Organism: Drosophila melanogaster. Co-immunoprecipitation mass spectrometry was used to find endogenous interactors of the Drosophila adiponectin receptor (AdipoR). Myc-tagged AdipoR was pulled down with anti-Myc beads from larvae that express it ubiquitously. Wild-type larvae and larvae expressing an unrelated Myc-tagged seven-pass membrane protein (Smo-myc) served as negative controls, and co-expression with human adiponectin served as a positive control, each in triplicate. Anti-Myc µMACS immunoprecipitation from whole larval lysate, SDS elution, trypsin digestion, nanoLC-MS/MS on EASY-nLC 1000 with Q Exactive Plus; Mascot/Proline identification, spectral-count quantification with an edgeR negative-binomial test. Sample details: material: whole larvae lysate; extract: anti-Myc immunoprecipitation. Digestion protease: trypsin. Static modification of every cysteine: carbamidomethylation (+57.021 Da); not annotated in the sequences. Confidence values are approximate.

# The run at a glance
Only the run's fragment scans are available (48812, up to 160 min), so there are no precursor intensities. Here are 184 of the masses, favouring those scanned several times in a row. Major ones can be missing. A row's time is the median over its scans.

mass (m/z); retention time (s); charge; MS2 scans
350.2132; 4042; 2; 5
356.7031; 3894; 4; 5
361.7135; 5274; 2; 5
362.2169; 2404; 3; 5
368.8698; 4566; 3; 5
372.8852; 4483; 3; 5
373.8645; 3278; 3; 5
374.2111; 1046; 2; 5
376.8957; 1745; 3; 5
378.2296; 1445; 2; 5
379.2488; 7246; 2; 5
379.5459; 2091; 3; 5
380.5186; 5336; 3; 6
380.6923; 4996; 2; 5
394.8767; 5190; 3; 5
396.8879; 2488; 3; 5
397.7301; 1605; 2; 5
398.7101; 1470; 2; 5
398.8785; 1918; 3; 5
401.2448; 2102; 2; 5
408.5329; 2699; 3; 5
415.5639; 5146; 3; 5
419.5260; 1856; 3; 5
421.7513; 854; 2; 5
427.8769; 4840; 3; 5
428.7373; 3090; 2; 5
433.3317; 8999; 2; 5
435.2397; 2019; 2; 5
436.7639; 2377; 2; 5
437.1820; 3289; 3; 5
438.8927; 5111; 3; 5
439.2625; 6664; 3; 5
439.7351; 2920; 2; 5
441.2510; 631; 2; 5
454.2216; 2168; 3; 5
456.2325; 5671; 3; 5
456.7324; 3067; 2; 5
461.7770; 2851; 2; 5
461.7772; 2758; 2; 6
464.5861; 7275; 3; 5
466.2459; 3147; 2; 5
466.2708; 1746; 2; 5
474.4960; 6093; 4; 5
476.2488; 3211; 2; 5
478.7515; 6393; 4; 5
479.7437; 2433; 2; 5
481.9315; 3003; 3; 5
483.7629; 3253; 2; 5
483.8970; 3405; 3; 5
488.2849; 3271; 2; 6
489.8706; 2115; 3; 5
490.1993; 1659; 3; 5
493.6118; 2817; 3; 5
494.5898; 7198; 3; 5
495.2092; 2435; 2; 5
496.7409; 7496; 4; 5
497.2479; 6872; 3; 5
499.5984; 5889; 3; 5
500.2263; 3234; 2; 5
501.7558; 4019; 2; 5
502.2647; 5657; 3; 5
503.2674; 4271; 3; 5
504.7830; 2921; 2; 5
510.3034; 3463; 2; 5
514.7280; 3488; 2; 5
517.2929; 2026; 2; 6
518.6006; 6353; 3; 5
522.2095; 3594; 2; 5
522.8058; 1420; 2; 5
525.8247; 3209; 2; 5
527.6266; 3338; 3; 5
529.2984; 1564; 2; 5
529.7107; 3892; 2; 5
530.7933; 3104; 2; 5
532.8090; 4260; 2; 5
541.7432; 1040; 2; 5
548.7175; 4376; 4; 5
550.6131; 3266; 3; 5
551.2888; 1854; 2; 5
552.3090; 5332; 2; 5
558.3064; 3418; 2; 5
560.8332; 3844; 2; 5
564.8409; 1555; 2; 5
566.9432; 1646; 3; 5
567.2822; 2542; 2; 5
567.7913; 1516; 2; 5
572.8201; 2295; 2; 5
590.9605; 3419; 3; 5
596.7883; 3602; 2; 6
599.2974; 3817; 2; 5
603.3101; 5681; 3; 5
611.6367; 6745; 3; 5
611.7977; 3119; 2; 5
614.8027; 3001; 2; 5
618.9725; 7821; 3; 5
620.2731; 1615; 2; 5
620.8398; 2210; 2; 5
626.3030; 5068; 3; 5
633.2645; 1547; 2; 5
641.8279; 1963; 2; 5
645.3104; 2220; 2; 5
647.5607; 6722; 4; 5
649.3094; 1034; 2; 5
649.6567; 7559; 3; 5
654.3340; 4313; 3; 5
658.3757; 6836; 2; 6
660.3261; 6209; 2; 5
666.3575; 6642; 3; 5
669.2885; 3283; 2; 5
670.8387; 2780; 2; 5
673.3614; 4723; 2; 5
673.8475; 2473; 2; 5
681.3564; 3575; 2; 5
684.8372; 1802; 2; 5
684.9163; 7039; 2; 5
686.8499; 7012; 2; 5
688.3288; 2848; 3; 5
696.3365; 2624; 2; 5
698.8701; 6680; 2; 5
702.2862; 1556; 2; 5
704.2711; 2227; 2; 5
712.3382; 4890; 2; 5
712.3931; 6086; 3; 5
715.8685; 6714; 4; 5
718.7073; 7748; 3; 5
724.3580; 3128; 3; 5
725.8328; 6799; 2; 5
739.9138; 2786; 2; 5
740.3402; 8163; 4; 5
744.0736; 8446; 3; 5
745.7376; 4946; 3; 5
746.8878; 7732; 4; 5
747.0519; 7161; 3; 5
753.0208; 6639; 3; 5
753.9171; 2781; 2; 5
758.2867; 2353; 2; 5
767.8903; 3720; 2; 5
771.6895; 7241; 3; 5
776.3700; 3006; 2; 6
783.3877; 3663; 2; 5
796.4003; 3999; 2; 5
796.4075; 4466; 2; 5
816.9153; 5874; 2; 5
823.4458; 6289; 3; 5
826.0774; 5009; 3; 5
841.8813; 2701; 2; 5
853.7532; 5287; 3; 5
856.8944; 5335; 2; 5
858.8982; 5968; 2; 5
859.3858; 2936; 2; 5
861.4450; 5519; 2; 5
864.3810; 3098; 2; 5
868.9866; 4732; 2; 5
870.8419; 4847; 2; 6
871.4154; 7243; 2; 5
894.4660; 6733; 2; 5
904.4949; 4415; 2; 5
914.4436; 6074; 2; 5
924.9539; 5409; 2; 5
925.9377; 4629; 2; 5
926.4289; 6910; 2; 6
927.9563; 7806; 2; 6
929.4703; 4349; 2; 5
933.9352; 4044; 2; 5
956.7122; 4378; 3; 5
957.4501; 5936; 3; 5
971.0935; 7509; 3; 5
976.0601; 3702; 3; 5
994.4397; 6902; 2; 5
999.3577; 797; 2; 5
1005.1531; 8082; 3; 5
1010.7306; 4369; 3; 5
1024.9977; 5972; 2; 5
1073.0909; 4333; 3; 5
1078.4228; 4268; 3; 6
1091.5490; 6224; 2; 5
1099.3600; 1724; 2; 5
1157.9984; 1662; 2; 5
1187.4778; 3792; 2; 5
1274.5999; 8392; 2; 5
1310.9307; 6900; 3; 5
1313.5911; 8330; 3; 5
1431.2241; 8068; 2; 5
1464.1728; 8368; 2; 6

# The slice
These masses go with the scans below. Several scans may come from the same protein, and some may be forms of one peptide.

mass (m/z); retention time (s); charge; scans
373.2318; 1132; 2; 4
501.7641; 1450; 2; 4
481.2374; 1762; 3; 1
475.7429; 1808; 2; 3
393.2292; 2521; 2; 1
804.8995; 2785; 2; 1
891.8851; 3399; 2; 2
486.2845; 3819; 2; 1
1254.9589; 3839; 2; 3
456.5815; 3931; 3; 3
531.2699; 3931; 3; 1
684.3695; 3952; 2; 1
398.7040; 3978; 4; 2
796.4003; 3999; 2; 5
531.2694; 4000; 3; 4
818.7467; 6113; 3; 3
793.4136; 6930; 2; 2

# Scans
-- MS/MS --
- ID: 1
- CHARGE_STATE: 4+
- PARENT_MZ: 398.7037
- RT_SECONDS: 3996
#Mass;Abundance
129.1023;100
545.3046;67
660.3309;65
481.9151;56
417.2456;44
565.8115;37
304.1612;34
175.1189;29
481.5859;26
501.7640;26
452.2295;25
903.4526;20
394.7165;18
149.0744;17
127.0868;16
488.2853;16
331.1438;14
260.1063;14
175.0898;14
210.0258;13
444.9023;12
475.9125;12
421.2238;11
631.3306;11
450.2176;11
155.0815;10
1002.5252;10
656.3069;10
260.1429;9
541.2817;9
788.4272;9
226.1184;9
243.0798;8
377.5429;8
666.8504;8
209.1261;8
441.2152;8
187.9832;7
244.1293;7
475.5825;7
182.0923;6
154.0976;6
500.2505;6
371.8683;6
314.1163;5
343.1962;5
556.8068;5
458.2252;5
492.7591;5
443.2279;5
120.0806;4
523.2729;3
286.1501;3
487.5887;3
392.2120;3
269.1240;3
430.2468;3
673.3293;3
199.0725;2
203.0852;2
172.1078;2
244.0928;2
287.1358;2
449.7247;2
Proposed sequence: MQAMKVDKDGALER (prob. 99%)
From: Tropomyosin-1, isoforms 9A/A/B (Tm1, P06754)
Fragment assignments: 175.0898: AM-CO internal | 175.1189: y1 | 203.0852: AM internal | 209.1261: y3++ | 243.0798: b2-NH3 | 244.0928: DGA internal | 244.1293: DK internal | 260.1063: b2 | 260.1429: MK internal | 286.1501: y2-H2O | 287.1358: y2-NH3 | 304.1612: y2 | 314.1163: b3-NH3 | 331.1438: b3 | 343.1962: KVD internal | 377.5429: y10+++ | 394.7165: y7++ | 417.2456: y3 | 421.2238: y11+++ | 430.2468: AMKV internal | 443.2279: y8-H2O++ | 444.9023: y12+++ | 452.2295: y8++ | 458.2252: b8-NH3++ | 487.5887: y13+++ | 488.2853: y4 | 492.7591: y9-H2O++ | 501.7640: y9++ | 545.3046: y5 | 556.8068: y10-H2O++ | 565.8115: y10++ | 631.3306: y11++ | 660.3309: y6 | 666.8504: y12++ | 788.4272: y7 | 903.4526: y8 | 1002.5252: y9

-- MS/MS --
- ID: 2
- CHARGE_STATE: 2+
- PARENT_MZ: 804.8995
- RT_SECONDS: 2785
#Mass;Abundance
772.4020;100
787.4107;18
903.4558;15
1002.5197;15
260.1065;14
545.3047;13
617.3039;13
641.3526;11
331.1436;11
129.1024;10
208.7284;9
Proposed sequence: MQAM[Oxidation]KVDKDGALER selected as M+1 (prob. 90%)
From: Tropomyosin-1, isoforms 9A/A/B (Tm1, P06754)
Fragment assignments: 260.1065: b2 | 331.1436: b3 | 545.3047: y5 | 772.4020: precursor-CH4SO++ | 903.4558: y8 | 1002.5197: y9

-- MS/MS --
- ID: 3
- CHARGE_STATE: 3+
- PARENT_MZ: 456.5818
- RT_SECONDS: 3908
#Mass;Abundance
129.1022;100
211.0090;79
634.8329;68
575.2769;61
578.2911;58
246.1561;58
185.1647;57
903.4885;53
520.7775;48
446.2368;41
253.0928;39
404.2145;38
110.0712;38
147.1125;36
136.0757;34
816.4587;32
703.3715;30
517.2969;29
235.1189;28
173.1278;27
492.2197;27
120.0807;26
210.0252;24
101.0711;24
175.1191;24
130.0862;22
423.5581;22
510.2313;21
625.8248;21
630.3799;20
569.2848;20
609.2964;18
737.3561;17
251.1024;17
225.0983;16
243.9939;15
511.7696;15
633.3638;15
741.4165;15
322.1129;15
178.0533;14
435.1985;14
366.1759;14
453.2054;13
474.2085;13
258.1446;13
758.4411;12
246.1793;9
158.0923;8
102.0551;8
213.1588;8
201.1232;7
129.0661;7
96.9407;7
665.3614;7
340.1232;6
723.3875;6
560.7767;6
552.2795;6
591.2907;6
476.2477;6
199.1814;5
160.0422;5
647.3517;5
Proposed sequence: VLDHSLKEAEAR (prob. 99%)
From: a variant or close relative of Tropomyosin-1, isoforms 9A/A/B (Tm1, P06754)
Fragment assignments: 102.0551: Imm-E | 110.0712: Imm-H | 158.0923: y1-NH3 | 173.1278: SL-CO internal | 175.1191: y1 | 185.1647: a2 | 201.1232: SL internal | 213.1588: b2 | 225.0983: HS internal | 246.1561: y2 | 253.0928: DH internal | 258.1446: KE internal | 322.1129: DHS-H2O internal | 340.1232: DHS internal | 366.1759: LDH internal | 423.5581: y11+++ | 446.2368: y4 | 453.2054: LDHS internal | 511.7696: y9-H2O++ | 520.7775: y9++ | 552.2795: b5 | 569.2848: y10-H2O++ | 575.2769: y5 | 578.2911: y10++ | 625.8248: y11-H2O++ | 634.8329: y11++ | 647.3517: b6-H2O | 665.3614: b6 | 703.3715: y6 | 816.4587: y7 | 903.4885: y8

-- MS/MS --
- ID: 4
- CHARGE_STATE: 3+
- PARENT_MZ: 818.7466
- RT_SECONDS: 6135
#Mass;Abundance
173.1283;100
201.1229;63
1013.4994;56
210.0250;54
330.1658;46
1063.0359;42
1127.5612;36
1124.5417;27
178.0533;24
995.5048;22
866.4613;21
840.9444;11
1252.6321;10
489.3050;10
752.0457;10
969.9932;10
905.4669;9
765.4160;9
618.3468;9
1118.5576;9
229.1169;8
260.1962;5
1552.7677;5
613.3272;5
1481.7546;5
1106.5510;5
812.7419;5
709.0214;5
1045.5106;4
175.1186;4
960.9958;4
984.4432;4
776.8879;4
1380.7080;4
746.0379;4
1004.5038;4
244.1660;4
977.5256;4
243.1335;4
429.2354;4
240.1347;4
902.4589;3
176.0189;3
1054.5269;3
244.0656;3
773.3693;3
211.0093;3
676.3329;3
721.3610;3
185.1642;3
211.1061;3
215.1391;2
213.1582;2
Proposed sequence: SLEVSEEKATQKEETFETQIK (prob. 99%)
From: a variant or close relative of Tropomyosin-1, isoforms 9A/A/B (Tm1, P06754)
Fragment assignments: 173.1283: a2 | 201.1229: b2 | 211.1061: EV-H2O internal | 215.1391: LE-CO internal | 229.1169: EV internal | 243.1335: LE internal | 260.1962: y2 | 330.1658: b3 | 429.2354: b4 | 489.3050: y4 | 618.3468: y5 | 721.3610: b13-H2O++ | 752.0457: y19+++ | 765.4160: y6 | 776.8879: y13++ | 812.7419: precursor-H2O+++ | 840.9444: y14++ | 866.4613: y7 | 902.4589: b8 | 905.4669: y15++ | 960.9958: y16-H2O++ | 969.9932: y16++ | 995.5048: y8 | 1004.5038: y17-H2O++ | 1013.4994: y17++ | 1054.5269: y18-NH3++ | 1063.0359: y18++ | 1106.5510: y9-H2O | 1118.5576: y19-H2O++ | 1124.5417: y9 | 1127.5612: y19++ | 1252.6321: y10 | 1380.7080: y11 | 1481.7546: y12 | 1552.7677: y13

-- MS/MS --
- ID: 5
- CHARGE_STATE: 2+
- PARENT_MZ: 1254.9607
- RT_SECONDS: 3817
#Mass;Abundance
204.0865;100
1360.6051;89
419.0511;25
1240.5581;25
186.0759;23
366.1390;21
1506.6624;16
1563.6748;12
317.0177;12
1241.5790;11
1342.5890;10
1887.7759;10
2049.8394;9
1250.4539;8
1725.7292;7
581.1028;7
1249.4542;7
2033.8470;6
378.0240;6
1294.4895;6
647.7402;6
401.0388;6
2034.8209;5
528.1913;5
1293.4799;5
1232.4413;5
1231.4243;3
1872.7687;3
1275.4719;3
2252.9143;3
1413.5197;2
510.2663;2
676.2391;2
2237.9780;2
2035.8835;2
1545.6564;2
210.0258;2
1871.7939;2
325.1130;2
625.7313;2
Proposed sequence: no reliable match

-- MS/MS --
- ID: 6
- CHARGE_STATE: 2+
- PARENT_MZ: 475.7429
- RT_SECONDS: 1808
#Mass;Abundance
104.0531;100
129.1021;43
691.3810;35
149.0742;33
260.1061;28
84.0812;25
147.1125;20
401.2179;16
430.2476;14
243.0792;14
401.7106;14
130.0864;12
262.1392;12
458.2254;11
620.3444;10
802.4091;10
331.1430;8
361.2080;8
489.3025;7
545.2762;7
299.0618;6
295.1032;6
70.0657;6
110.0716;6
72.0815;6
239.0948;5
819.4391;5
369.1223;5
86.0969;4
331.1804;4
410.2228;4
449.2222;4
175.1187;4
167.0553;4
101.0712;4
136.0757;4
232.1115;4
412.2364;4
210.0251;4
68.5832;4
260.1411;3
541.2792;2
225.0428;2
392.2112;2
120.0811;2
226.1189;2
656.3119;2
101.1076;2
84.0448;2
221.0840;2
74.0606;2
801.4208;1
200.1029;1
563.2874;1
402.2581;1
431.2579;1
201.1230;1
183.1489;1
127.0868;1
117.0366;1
Relative to scan 1, this peptide measures about 641.31 Da lighter. Shared peaks include scan 1's b2 and b3. Shifted by that mass: that scan's y7 to 147.1125 (y1 here), y8 to 262.1392 (y2 here), y9 to 361.2080 (y3 here).
Proposed sequence: MQAMKVDK (prob. 99%)
From: Tropomyosin-1, isoforms 9A/A/B (Tm1, P06754)
Fragment assignments: 72.0815: Imm-V | 84.0448: Imm-Q-NH3 | 84.0812: Imm-K-NH3 | 101.0712: Imm-Q | 101.1076: Imm-K | 104.0531: Imm-M | 129.1021: y1-H2O | 130.0864: y1-NH3 | 147.1125: y1 | 200.1029: QA internal | 232.1115: a2 | 243.0792: b2-NH3 | 260.1061: b2 | 260.1411: MK internal | 262.1392: y2 | 331.1430: b3 | 331.1804: AMK internal | 361.2080: y3 | 401.2179: y7-H2O++ | 401.7106: y7-NH3++ | 410.2228: y7++ | 430.2476: AMKV internal | 489.3025: y4 | 620.3444: y5 | 691.3810: y6 | 801.4208: y7-H2O | 802.4091: y7-NH3 | 819.4391: y7

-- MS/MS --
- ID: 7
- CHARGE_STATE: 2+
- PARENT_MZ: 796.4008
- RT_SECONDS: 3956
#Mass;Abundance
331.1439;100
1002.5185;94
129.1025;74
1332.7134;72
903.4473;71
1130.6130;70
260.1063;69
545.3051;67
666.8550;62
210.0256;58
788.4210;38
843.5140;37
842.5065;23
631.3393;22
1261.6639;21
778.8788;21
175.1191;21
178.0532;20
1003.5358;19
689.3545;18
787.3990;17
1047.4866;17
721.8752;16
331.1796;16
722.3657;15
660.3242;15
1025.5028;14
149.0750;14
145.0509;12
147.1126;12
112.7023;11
The same neutral mass as scan 1, at another charge. Shared peaks include that scan's y1, y5, y6, y7, y8, y9, y11++ and y12++.
Proposed sequence: MQAMKVDKDGALER (prob. 99%)
From: Tropomyosin-1, isoforms 9A/A/B (Tm1, P06754)
Fragment assignments: 175.1191: y1 | 260.1063: b2 | 331.1439: b3 | 331.1796: AMK internal | 545.3051: y5 | 631.3393: y11++ | 660.3242: y6 | 666.8550: y12++ | 689.3545: b6 | 721.8752: y13-H2O++ | 722.3657: y13-NH3++ | 787.3990: precursor-H2O++ | 788.4210: y7 | 903.4473: y8 | 1002.5185: y9 | 1047.4866: b9 | 1130.6130: y10 | 1261.6639: y11 | 1332.7134: y12

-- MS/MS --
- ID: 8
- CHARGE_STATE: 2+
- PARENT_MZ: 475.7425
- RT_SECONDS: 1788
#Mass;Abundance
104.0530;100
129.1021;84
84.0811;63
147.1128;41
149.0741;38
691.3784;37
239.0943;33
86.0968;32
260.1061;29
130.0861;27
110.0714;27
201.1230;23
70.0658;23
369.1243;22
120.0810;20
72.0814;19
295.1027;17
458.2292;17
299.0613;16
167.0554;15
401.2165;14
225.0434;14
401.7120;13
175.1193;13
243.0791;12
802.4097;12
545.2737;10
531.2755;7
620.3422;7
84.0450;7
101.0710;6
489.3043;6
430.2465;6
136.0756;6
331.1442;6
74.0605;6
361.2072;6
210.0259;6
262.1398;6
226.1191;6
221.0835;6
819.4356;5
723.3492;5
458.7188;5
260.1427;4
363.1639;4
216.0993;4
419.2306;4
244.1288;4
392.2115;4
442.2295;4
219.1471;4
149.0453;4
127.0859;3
The same precursor as scan 6 and at about the same time. The peaks in common include that scan's b3, y1, y2, y3, y4, y5, y6 and y7.
Proposed sequence: MQAMKVDK (prob. 99%)
From: Tropomyosin-1, isoforms 9A/A/B (Tm1, P06754)
Fragment assignments: 72.0814: Imm-V | 84.0450: Imm-Q-NH3 | 84.0811: Imm-K-NH3 | 101.0710: Imm-Q | 104.0530: Imm-M | 129.1021: y1-H2O | 130.0861: y1-NH3 | 147.1128: y1 | 243.0791: b2-NH3 | 244.1288: y2-H2O | 260.1061: b2 | 262.1398: y2 | 331.1442: b3 | 361.2072: y3 | 401.2165: y7-H2O++ | 401.7120: y7-NH3++ | 430.2465: AMKV internal | 489.3043: y4 | 620.3422: y5 | 691.3784: y6 | 802.4097: y7-NH3 | 819.4356: y7

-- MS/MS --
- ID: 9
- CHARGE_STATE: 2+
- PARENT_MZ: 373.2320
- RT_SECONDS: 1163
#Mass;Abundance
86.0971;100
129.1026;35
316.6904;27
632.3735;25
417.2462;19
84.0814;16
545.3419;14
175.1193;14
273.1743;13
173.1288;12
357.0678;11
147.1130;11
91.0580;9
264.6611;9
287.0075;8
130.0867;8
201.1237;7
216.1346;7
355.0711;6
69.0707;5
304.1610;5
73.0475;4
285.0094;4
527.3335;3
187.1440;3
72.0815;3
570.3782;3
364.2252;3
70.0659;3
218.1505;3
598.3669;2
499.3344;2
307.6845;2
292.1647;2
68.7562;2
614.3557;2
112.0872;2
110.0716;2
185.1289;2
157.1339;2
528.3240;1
Proposed sequence: no reliable match

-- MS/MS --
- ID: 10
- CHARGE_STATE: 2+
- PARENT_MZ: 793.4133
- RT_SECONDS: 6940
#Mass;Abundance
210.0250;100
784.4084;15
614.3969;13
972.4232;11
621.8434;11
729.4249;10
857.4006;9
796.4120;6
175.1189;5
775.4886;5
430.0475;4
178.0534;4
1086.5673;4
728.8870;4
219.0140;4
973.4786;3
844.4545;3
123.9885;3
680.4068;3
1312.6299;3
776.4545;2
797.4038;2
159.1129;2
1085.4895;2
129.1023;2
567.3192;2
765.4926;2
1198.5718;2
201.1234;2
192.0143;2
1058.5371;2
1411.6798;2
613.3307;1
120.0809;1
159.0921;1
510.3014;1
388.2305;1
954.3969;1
Proposed sequence: EVDRLEDDLLNVR (prob. 99%)
From: a variant or close relative of Tropomyosin-1, isoforms 9A/A/B (Tm1, P06754)
Fragment assignments: 175.1189: y1 | 201.1234: a2 | 388.2305: y3 | 613.3307: b5 | 614.3969: y5 | 621.8434: y10++ | 728.8870: y12++ | 729.4249: y6 | 784.4084: precursor-H2O++ | 844.4545: y7 | 857.4006: b7 | 972.4232: b8 | 973.4786: y8 | 1085.4895: b9 | 1086.5673: y9 | 1198.5718: b10 | 1312.6299: b11 | 1411.6798: b12

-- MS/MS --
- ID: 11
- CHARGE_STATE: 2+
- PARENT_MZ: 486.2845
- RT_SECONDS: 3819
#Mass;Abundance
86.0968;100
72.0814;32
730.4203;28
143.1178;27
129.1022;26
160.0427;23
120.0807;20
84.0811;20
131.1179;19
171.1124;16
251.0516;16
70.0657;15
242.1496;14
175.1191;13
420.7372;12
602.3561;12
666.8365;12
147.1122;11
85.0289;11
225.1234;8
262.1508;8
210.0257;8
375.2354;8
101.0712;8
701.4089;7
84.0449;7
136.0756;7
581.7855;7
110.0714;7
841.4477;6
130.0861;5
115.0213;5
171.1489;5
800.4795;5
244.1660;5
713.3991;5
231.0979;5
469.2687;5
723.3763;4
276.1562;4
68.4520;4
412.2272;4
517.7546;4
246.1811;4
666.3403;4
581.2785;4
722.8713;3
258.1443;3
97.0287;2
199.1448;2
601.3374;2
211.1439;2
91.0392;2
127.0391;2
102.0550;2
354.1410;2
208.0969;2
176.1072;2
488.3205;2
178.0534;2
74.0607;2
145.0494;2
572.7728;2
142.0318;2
Proposed sequence: LQQNLLSR (prob. 99%)
From: Probable ATP-dependent RNA helicase DDX52 (ais, Q9VVK8)
Fragment assignments: 84.0449: Imm-Q-NH3 | 86.0968: Imm-L/I | 101.0712: Imm-Q | 175.1191: y1 | 225.1234: b2-NH3 | 242.1496: b2 | 262.1508: y2 | 375.2354: y3 | 420.7372: y7-H2O++ | 488.3205: y4 | 602.3561: y5 | 713.3991: y6-NH3 | 730.4203: y6 | 841.4477: y7-NH3

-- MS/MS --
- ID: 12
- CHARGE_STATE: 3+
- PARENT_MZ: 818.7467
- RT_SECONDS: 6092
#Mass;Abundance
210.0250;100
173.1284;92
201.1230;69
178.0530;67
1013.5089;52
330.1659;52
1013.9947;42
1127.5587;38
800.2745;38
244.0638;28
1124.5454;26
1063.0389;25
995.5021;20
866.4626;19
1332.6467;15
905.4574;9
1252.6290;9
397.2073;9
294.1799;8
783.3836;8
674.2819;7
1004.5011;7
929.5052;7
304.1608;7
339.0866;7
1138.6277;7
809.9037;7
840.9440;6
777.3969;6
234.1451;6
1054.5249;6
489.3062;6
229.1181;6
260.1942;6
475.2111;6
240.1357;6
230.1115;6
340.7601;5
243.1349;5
Same precursor as scan 4. Recurring here: scan 4's y8, y9, y10, y14++, y15++, y17++, y18++ and y19++.
Proposed sequence: SLEVSEEKATQKEETFETQIK (prob. 99%)
From: a variant or close relative of Tropomyosin-1, isoforms 9A/A/B (Tm1, P06754)
Fragment assignments: 173.1284: a2 | 201.1230: b2 | 229.1181: EV internal | 230.1115: TQ internal | 243.1349: LE internal | 260.1942: y2 | 330.1659: b3 | 489.3062: y4 | 840.9440: y14++ | 866.4626: y7 | 905.4574: y15++ | 995.5021: y8 | 1004.5011: y17-H2O++ | 1013.5089: y17++ | 1054.5249: y18-NH3++ | 1063.0389: y18++ | 1124.5454: y9 | 1127.5587: y19++ | 1252.6290: y10

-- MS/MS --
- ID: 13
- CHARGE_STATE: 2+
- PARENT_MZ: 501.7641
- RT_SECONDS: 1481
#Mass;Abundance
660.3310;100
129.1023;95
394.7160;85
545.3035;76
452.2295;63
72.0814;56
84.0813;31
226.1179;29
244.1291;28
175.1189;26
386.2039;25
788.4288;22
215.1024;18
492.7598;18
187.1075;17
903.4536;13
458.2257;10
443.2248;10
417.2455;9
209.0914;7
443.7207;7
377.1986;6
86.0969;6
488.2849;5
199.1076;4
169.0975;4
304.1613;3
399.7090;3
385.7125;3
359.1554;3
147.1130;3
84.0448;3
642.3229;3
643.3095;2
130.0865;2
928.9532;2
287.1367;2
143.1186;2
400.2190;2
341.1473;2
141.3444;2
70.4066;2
Compared with scan 1, this peptide measures about 589.27 Da lighter. The peaks in common include scan 1's y3, y4, y5, y6, y7, y7++, y8 and y8++.
Proposed sequence: VDKDGALER (prob. 99%)
From: Tropomyosin-1, isoforms 9A/A/B (Tm1, P06754)
Fragment assignments: 72.0814: Imm-V | 84.0448: Imm-E-H2O | 84.0813: Imm-K-NH3 | 86.0969: Imm-L/I | 175.1189: y1 | 187.1075: a2 | 215.1024: b2 | 244.1291: DK internal | 287.1367: y2-NH3 | 304.1613: y2 | 359.1554: DKD internal | 385.7125: y7-H2O++ | 386.2039: y7-NH3++ | 394.7160: y7++ | 400.2190: y3-NH3 | 417.2455: y3 | 443.2248: y8-H2O++ | 443.7207: y8-NH3++ | 452.2295: y8++ | 458.2257: b4 | 488.2849: y4 | 492.7598: precursor-H2O++ | 545.3035: y5 | 642.3229: y6-H2O | 643.3095: y6-NH3 | 660.3310: y6 | 788.4288: y7 | 903.4536: y8

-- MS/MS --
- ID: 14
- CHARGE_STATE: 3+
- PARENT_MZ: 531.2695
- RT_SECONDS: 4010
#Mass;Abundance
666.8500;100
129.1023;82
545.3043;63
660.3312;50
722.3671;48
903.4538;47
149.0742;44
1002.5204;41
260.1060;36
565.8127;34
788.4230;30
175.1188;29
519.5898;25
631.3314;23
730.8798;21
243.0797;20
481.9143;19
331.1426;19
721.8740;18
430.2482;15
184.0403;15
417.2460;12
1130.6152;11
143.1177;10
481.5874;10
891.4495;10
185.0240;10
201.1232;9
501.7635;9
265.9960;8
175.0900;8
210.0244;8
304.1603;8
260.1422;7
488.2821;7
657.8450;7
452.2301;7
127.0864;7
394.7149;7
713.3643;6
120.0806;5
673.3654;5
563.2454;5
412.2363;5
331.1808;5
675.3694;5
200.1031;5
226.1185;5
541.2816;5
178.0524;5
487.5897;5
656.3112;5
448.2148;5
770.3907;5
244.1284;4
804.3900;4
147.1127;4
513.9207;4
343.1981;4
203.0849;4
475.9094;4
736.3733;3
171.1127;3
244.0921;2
Same neutral mass as scan 7, at another charge. Shared peaks include scan 7's y5, y6, y7, y8, y9, y10, y11++ and y12++.
Proposed sequence: MQAMKVDKDGALER (prob. 99%)
From: Tropomyosin-1, isoforms 9A/A/B (Tm1, P06754)
Fragment assignments: 175.0900: AM-CO internal | 175.1188: y1 | 200.1031: QA internal | 203.0849: AM internal | 243.0797: b2-NH3 | 244.0921: DGA internal | 244.1284: DK internal | 260.1060: b2 | 260.1422: MK internal | 304.1603: y2 | 331.1426: b3 | 331.1808: AMK internal | 343.1981: KVD internal | 394.7149: y7++ | 417.2460: y3 | 430.2482: AMKV internal | 452.2301: y8++ | 487.5897: y13+++ | 488.2821: y4 | 501.7635: y9++ | 545.3043: y5 | 565.8127: y10++ | 631.3314: y11++ | 657.8450: y12-H2O++ | 660.3312: y6 | 666.8500: y12++ | 721.8740: y13-H2O++ | 722.3671: y13-NH3++ | 730.8798: y13++ | 788.4230: y7 | 903.4538: y8 | 1002.5204: y9 | 1130.6152: y10

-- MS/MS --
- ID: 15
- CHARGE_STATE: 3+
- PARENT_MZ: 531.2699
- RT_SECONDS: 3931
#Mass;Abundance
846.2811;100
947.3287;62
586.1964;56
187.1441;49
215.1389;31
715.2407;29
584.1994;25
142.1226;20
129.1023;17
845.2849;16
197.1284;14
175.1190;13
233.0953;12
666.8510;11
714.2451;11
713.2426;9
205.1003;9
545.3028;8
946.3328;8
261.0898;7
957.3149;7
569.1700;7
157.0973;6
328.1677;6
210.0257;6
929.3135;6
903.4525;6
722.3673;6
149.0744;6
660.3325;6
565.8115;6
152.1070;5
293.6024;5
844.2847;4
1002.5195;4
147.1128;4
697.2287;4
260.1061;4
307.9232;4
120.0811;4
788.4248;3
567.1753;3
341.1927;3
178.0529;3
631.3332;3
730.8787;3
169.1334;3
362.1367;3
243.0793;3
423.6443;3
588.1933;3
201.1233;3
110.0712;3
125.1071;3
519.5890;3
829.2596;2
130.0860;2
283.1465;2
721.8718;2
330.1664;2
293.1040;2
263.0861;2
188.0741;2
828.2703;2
Same neutral mass as scan 7, at another charge and at about the same time. The peaks in common include that scan's y1, y5, y6, y7, y8, y9, y11++ and y12++.
Proposed sequence: MQAMKVDKDGALER (prob. 90%)
From: Tropomyosin-1, isoforms 9A/A/B (Tm1, P06754)
Fragment assignments: 175.1190: y1 | 243.0793: b2-NH3 | 260.1061: b2 | 545.3028: y5 | 565.8115: y10++ | 631.3332: y11++ | 660.3325: y6 | 666.8510: y12++ | 721.8718: y13-H2O++ | 722.3673: y13-NH3++ | 730.8787: y13++ | 788.4248: y7 | 903.4525: y8 | 1002.5195: y9

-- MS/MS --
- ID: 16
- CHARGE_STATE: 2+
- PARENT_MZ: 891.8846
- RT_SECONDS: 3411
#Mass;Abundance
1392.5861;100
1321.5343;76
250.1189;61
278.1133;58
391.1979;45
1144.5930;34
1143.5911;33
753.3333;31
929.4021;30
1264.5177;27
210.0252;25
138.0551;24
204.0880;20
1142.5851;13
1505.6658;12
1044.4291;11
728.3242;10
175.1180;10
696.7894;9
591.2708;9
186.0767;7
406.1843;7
Proposed sequence: NYIAGGYDSNHNAACR (prob. 99%)
From: Venom allergen-1 (Ag5r2, O76553)
Fragment assignments: 175.1180: y1 | 250.1189: a2 | 278.1133: b2 | 391.1979: b3 | 406.1843: y3 | 591.2708: y5 | 696.7894: y13++ | 728.3242: y6 | 753.3333: y14++ | 929.4021: y8 | 1044.4291: y9 | 1264.5177: y11 | 1321.5343: y12 | 1392.5861: y13 | 1505.6658: y14

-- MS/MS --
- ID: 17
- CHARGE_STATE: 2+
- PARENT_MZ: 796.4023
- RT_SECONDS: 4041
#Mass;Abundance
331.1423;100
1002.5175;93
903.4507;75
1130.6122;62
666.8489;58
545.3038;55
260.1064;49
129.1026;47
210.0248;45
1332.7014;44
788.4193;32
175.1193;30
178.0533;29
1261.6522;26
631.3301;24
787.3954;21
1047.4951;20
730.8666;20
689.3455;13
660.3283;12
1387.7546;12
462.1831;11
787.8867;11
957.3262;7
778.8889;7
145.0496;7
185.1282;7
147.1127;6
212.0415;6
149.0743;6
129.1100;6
Same neutral mass as scan 15, in a different charge state, but 2 min later. Shared peaks include scan 15's y1, y5, y6, y7, y8, y9, y11++ and y12++.
Proposed sequence: MQAMKVDKDGALER (prob. 99%)
From: Tropomyosin-1, isoforms 9A/A/B (Tm1, P06754)
Fragment assignments: 175.1193: y1 | 185.1282: AL internal | 260.1064: b2 | 331.1423: b3 | 462.1831: b4 | 545.3038: y5 | 631.3301: y11++ | 660.3283: y6 | 666.8489: y12++ | 689.3455: b6 | 787.3954: precursor-H2O++ | 787.8867: precursor-NH3++ | 788.4193: y7 | 903.4507: y8 | 1002.5175: y9 | 1047.4951: b9 | 1130.6122: y10 | 1261.6522: y11 | 1332.7014: y12

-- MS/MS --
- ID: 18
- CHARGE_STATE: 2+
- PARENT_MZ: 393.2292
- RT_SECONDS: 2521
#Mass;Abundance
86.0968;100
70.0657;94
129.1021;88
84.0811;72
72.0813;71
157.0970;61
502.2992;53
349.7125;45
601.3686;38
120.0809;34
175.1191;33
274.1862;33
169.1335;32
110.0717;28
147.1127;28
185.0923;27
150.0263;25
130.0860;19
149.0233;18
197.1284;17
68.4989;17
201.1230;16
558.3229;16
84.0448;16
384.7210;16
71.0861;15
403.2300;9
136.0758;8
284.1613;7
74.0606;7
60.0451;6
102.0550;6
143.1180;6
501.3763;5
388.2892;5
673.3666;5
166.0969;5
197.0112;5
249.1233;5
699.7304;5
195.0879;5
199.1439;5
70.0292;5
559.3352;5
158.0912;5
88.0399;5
Proposed sequence: SPVVEVR (prob. 99%)
From: Probable cytochrome P450 6a21 (Cyp6a21, Q9V774)
Fragment assignments: 60.0451: a1 | 70.0657: Imm-P | 72.0813: Imm-V | 84.0448: Imm-E-H2O | 102.0550: Imm-E | 157.0970: a2 | 158.0912: y1-NH3 | 169.1335: PV-CO internal | 175.1191: y1 | 185.0923: b2 | 197.1284: PV internal | 199.1439: VV internal | 274.1862: y2 | 284.1613: b3 | 349.7125: y6++ | 384.7210: precursor-NH3++ | 403.2300: y3 | 502.2992: y4 | 601.3686: y5

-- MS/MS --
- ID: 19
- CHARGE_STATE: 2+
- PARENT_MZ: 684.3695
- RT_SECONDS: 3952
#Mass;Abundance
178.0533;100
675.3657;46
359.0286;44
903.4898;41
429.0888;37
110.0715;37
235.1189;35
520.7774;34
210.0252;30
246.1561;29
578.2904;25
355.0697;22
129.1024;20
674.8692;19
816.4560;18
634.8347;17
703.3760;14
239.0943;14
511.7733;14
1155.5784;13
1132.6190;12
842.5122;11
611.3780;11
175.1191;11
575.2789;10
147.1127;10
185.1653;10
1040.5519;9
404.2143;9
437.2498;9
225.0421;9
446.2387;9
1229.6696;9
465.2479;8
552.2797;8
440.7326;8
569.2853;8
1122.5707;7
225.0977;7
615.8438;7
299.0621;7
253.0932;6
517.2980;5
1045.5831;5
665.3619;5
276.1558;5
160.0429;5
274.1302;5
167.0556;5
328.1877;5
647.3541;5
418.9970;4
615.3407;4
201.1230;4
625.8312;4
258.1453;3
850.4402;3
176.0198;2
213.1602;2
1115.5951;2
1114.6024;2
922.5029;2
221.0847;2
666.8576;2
Same neutral mass as scan 3, in a different charge state. Recurring here: scan 3's y4, y5, y6, y7, y8, y9++, y10++ and y11++.
Proposed sequence: VLDHSLKEAEAR (prob. 99%)
From: a variant or close relative of Tropomyosin-1, isoforms 9A/A/B (Tm1, P06754)
Fragment assignments: 110.0715: Imm-H | 175.1191: y1 | 185.1653: a2 | 201.1230: SL internal | 213.1602: b2 | 225.0977: HS internal | 246.1561: y2 | 253.0932: DH internal | 258.1453: KE internal | 328.1877: b3 | 437.2498: a4 | 446.2387: y4 | 465.2479: b4 | 511.7733: y9-H2O++ | 520.7774: y9++ | 552.2797: b5 | 569.2853: y10-H2O++ | 575.2789: y5 | 578.2904: y10++ | 625.8312: y11-H2O++ | 634.8347: y11++ | 647.3541: b6-H2O | 665.3619: b6 | 675.3657: precursor-H2O++ | 703.3760: y6 | 816.4560: y7 | 903.4898: y8 | 922.5029: b8 | 1040.5519: y9 | 1122.5707: b10 | 1155.5784: y10
Probably mixed in: HPSSTVQILGAEK (2+, m/z 683.87): 147.1127: y1 | 235.1189: b2 | 276.1558: y2 | 404.2143: y4 | 517.2980: y5 | 850.4402: b8 | 1132.6190: y11 | 1229.6696: y12

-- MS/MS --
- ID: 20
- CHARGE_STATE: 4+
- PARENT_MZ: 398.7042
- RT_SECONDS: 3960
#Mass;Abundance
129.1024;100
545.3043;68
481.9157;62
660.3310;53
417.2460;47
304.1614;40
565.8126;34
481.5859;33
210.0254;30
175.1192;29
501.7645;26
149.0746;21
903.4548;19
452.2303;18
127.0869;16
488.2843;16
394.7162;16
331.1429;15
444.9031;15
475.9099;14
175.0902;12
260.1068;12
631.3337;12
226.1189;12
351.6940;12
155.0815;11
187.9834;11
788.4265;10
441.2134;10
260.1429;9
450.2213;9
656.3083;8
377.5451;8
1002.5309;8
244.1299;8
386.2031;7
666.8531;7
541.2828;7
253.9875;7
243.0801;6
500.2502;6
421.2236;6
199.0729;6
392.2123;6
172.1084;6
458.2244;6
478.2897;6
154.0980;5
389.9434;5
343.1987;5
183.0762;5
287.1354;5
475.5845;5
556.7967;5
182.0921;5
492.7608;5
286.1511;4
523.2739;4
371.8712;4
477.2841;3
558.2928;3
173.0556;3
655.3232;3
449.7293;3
Same neutral mass as scan 15, at another charge and at about the same time. Recurring here: scan 15's y5, y6, y7, y8, y9, y10++, y11++ and y12++.
Proposed sequence: MQAMKVDKDGALER (prob. 99%)
From: Tropomyosin-1, isoforms 9A/A/B (Tm1, P06754)
Fragment assignments: 173.0556: DG internal | 175.1192: y1 | 243.0801: b2-NH3 | 244.1299: DK internal | 260.1068: b2 | 260.1429: MK internal | 286.1511: y2-H2O | 287.1354: y2-NH3 | 304.1614: y2 | 331.1429: b3 | 343.1987: KVD internal | 377.5451: y10+++ | 386.2031: y7-NH3++ | 394.7162: y7++ | 417.2460: y3 | 421.2236: y11+++ | 444.9031: y12+++ | 452.2303: y8++ | 458.2244: b8-NH3++ | 488.2843: y4 | 492.7608: y9-H2O++ | 501.7645: y9++ | 545.3043: y5 | 565.8126: y10++ | 631.3337: y11++ | 660.3310: y6 | 666.8531: y12++ | 788.4265: y7 | 903.4548: y8 | 1002.5309: y9

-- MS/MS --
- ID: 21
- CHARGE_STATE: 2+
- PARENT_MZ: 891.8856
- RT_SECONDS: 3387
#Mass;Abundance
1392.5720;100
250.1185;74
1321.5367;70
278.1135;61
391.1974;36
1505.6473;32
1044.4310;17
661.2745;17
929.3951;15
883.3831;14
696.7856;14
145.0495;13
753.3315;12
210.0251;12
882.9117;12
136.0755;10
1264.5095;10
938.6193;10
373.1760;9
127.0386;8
The same precursor as scan 16 and at about the same time. Recurring here: scan 16's y8, y9, y11, y12, y13, y13++, y14 and y14++.
Proposed sequence: NYIAGGYDSNHNAACR (prob. 90%)
From: Venom allergen-1 (Ag5r2, O76553)
Fragment assignments: 136.0755: Imm-Y | 250.1185: a2 | 278.1135: b2 | 391.1974: b3 | 661.2745: y12++ | 696.7856: y13++ | 753.3315: y14++ | 883.3831: precursor-NH3++ | 929.3951: y8 | 1044.4310: y9 | 1264.5095: y11 | 1321.5367: y12 | 1392.5720: y13 | 1505.6473: y14

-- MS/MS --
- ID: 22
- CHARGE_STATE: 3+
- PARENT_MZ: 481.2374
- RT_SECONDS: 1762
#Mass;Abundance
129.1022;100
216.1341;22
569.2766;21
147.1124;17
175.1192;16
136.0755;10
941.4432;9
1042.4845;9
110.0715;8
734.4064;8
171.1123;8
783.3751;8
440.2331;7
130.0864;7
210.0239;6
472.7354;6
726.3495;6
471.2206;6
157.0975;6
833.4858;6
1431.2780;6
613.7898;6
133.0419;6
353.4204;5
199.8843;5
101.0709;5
Proposed sequence: SKSPTSADVEQHR (prob. 99%)
From: Uncharacterized protein, isoform F (CG10977, M9PBR6)
Fragment assignments: 101.0709: Imm-Q | 110.0715: Imm-H | 175.1192: y1 | 216.1341: b2 | 440.2331: y3 | 471.2206: y8++ | 569.2766: y4 | 613.7898: y11++ | 783.3751: y6 | 941.4432: y8 | 1042.4845: y9

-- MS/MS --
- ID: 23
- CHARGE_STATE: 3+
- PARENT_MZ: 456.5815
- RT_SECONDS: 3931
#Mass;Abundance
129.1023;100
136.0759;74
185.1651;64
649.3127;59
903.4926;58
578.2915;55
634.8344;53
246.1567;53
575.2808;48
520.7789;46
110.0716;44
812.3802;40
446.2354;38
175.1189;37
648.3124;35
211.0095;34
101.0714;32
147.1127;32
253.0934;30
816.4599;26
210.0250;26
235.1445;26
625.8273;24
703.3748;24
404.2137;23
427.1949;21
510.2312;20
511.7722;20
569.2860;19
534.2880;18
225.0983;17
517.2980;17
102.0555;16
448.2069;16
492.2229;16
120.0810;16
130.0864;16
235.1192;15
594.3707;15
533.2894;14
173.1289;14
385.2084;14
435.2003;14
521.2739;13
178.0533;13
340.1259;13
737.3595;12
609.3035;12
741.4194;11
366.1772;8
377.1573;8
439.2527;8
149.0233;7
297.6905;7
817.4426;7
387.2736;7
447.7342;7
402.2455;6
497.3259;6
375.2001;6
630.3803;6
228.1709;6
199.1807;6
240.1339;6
The same precursor as scan 3 and at about the same time. Recurring here: scan 3's y4, y5, y6, y7, y8, y9++, y10++ and y11++.
Proposed sequence: VLDHSLKEAEAR (prob. 99%)
From: a variant or close relative of Tropomyosin-1, isoforms 9A/A/B (Tm1, P06754)
Fragment assignments: 102.0555: Imm-E | 110.0716: Imm-H | 175.1189: y1 | 185.1651: a2 | 246.1567: y2 | 340.1259: DHS internal | 366.1772: LDH internal | 375.2001: y3 | 446.2354: y4 | 511.7722: y9-H2O++ | 520.7789: y9++ | 569.2860: y10-H2O++ | 575.2808: y5 | 578.2915: y10++ | 625.8273: y11-H2O++ | 634.8344: y11++ | 703.3748: y6 | 816.4599: y7 | 903.4926: y8

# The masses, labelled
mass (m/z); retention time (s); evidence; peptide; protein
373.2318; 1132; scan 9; unknown; -
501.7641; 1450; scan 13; VDKDGALER; Tm1
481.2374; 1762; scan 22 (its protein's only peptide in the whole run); SKSPTSADVEQHR; Uncharacterized protein, isoform F (M9PBR6) (rests on one peptide)
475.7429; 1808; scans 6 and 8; MQAMKVDK; Tm1
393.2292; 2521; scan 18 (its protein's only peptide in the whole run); SPVVEVR; Cyp6a21 (rests on one peptide)
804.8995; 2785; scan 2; MQAM[Oxidation]KVDKDGALER selected as M+1; Tm1
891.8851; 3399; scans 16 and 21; NYIAGGYDSNHNAACR; Ag5r2
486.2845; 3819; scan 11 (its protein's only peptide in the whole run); LQQNLLSR; ais (rests on one peptide)
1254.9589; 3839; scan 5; unknown; -
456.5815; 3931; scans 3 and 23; VLDHSLKEAEAR; a variant or close relative of Tm1
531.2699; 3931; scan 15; MQAMKVDKDGALER; Tm1
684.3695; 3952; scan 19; VLDHSLKEAEAR; a variant or close relative of Tm1
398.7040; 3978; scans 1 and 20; MQAMKVDKDGALER; Tm1
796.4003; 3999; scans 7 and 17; MQAMKVDKDGALER; Tm1
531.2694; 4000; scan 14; MQAMKVDKDGALER; Tm1
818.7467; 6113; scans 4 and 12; SLEVSEEKATQKEETFETQIK; a variant or close relative of Tm1
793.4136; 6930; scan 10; EVDRLEDDLLNVR; a variant or close relative of Tm1

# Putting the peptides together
- Scans 1, 2, 3, 4, 6, 7, 8, 10, 12, 13, 14, 15, 17, 19, 20 and 23: 6 peptides of Tropomyosin-1, isoforms 9A/A/B (Tm1, P06754) or of its close relatives.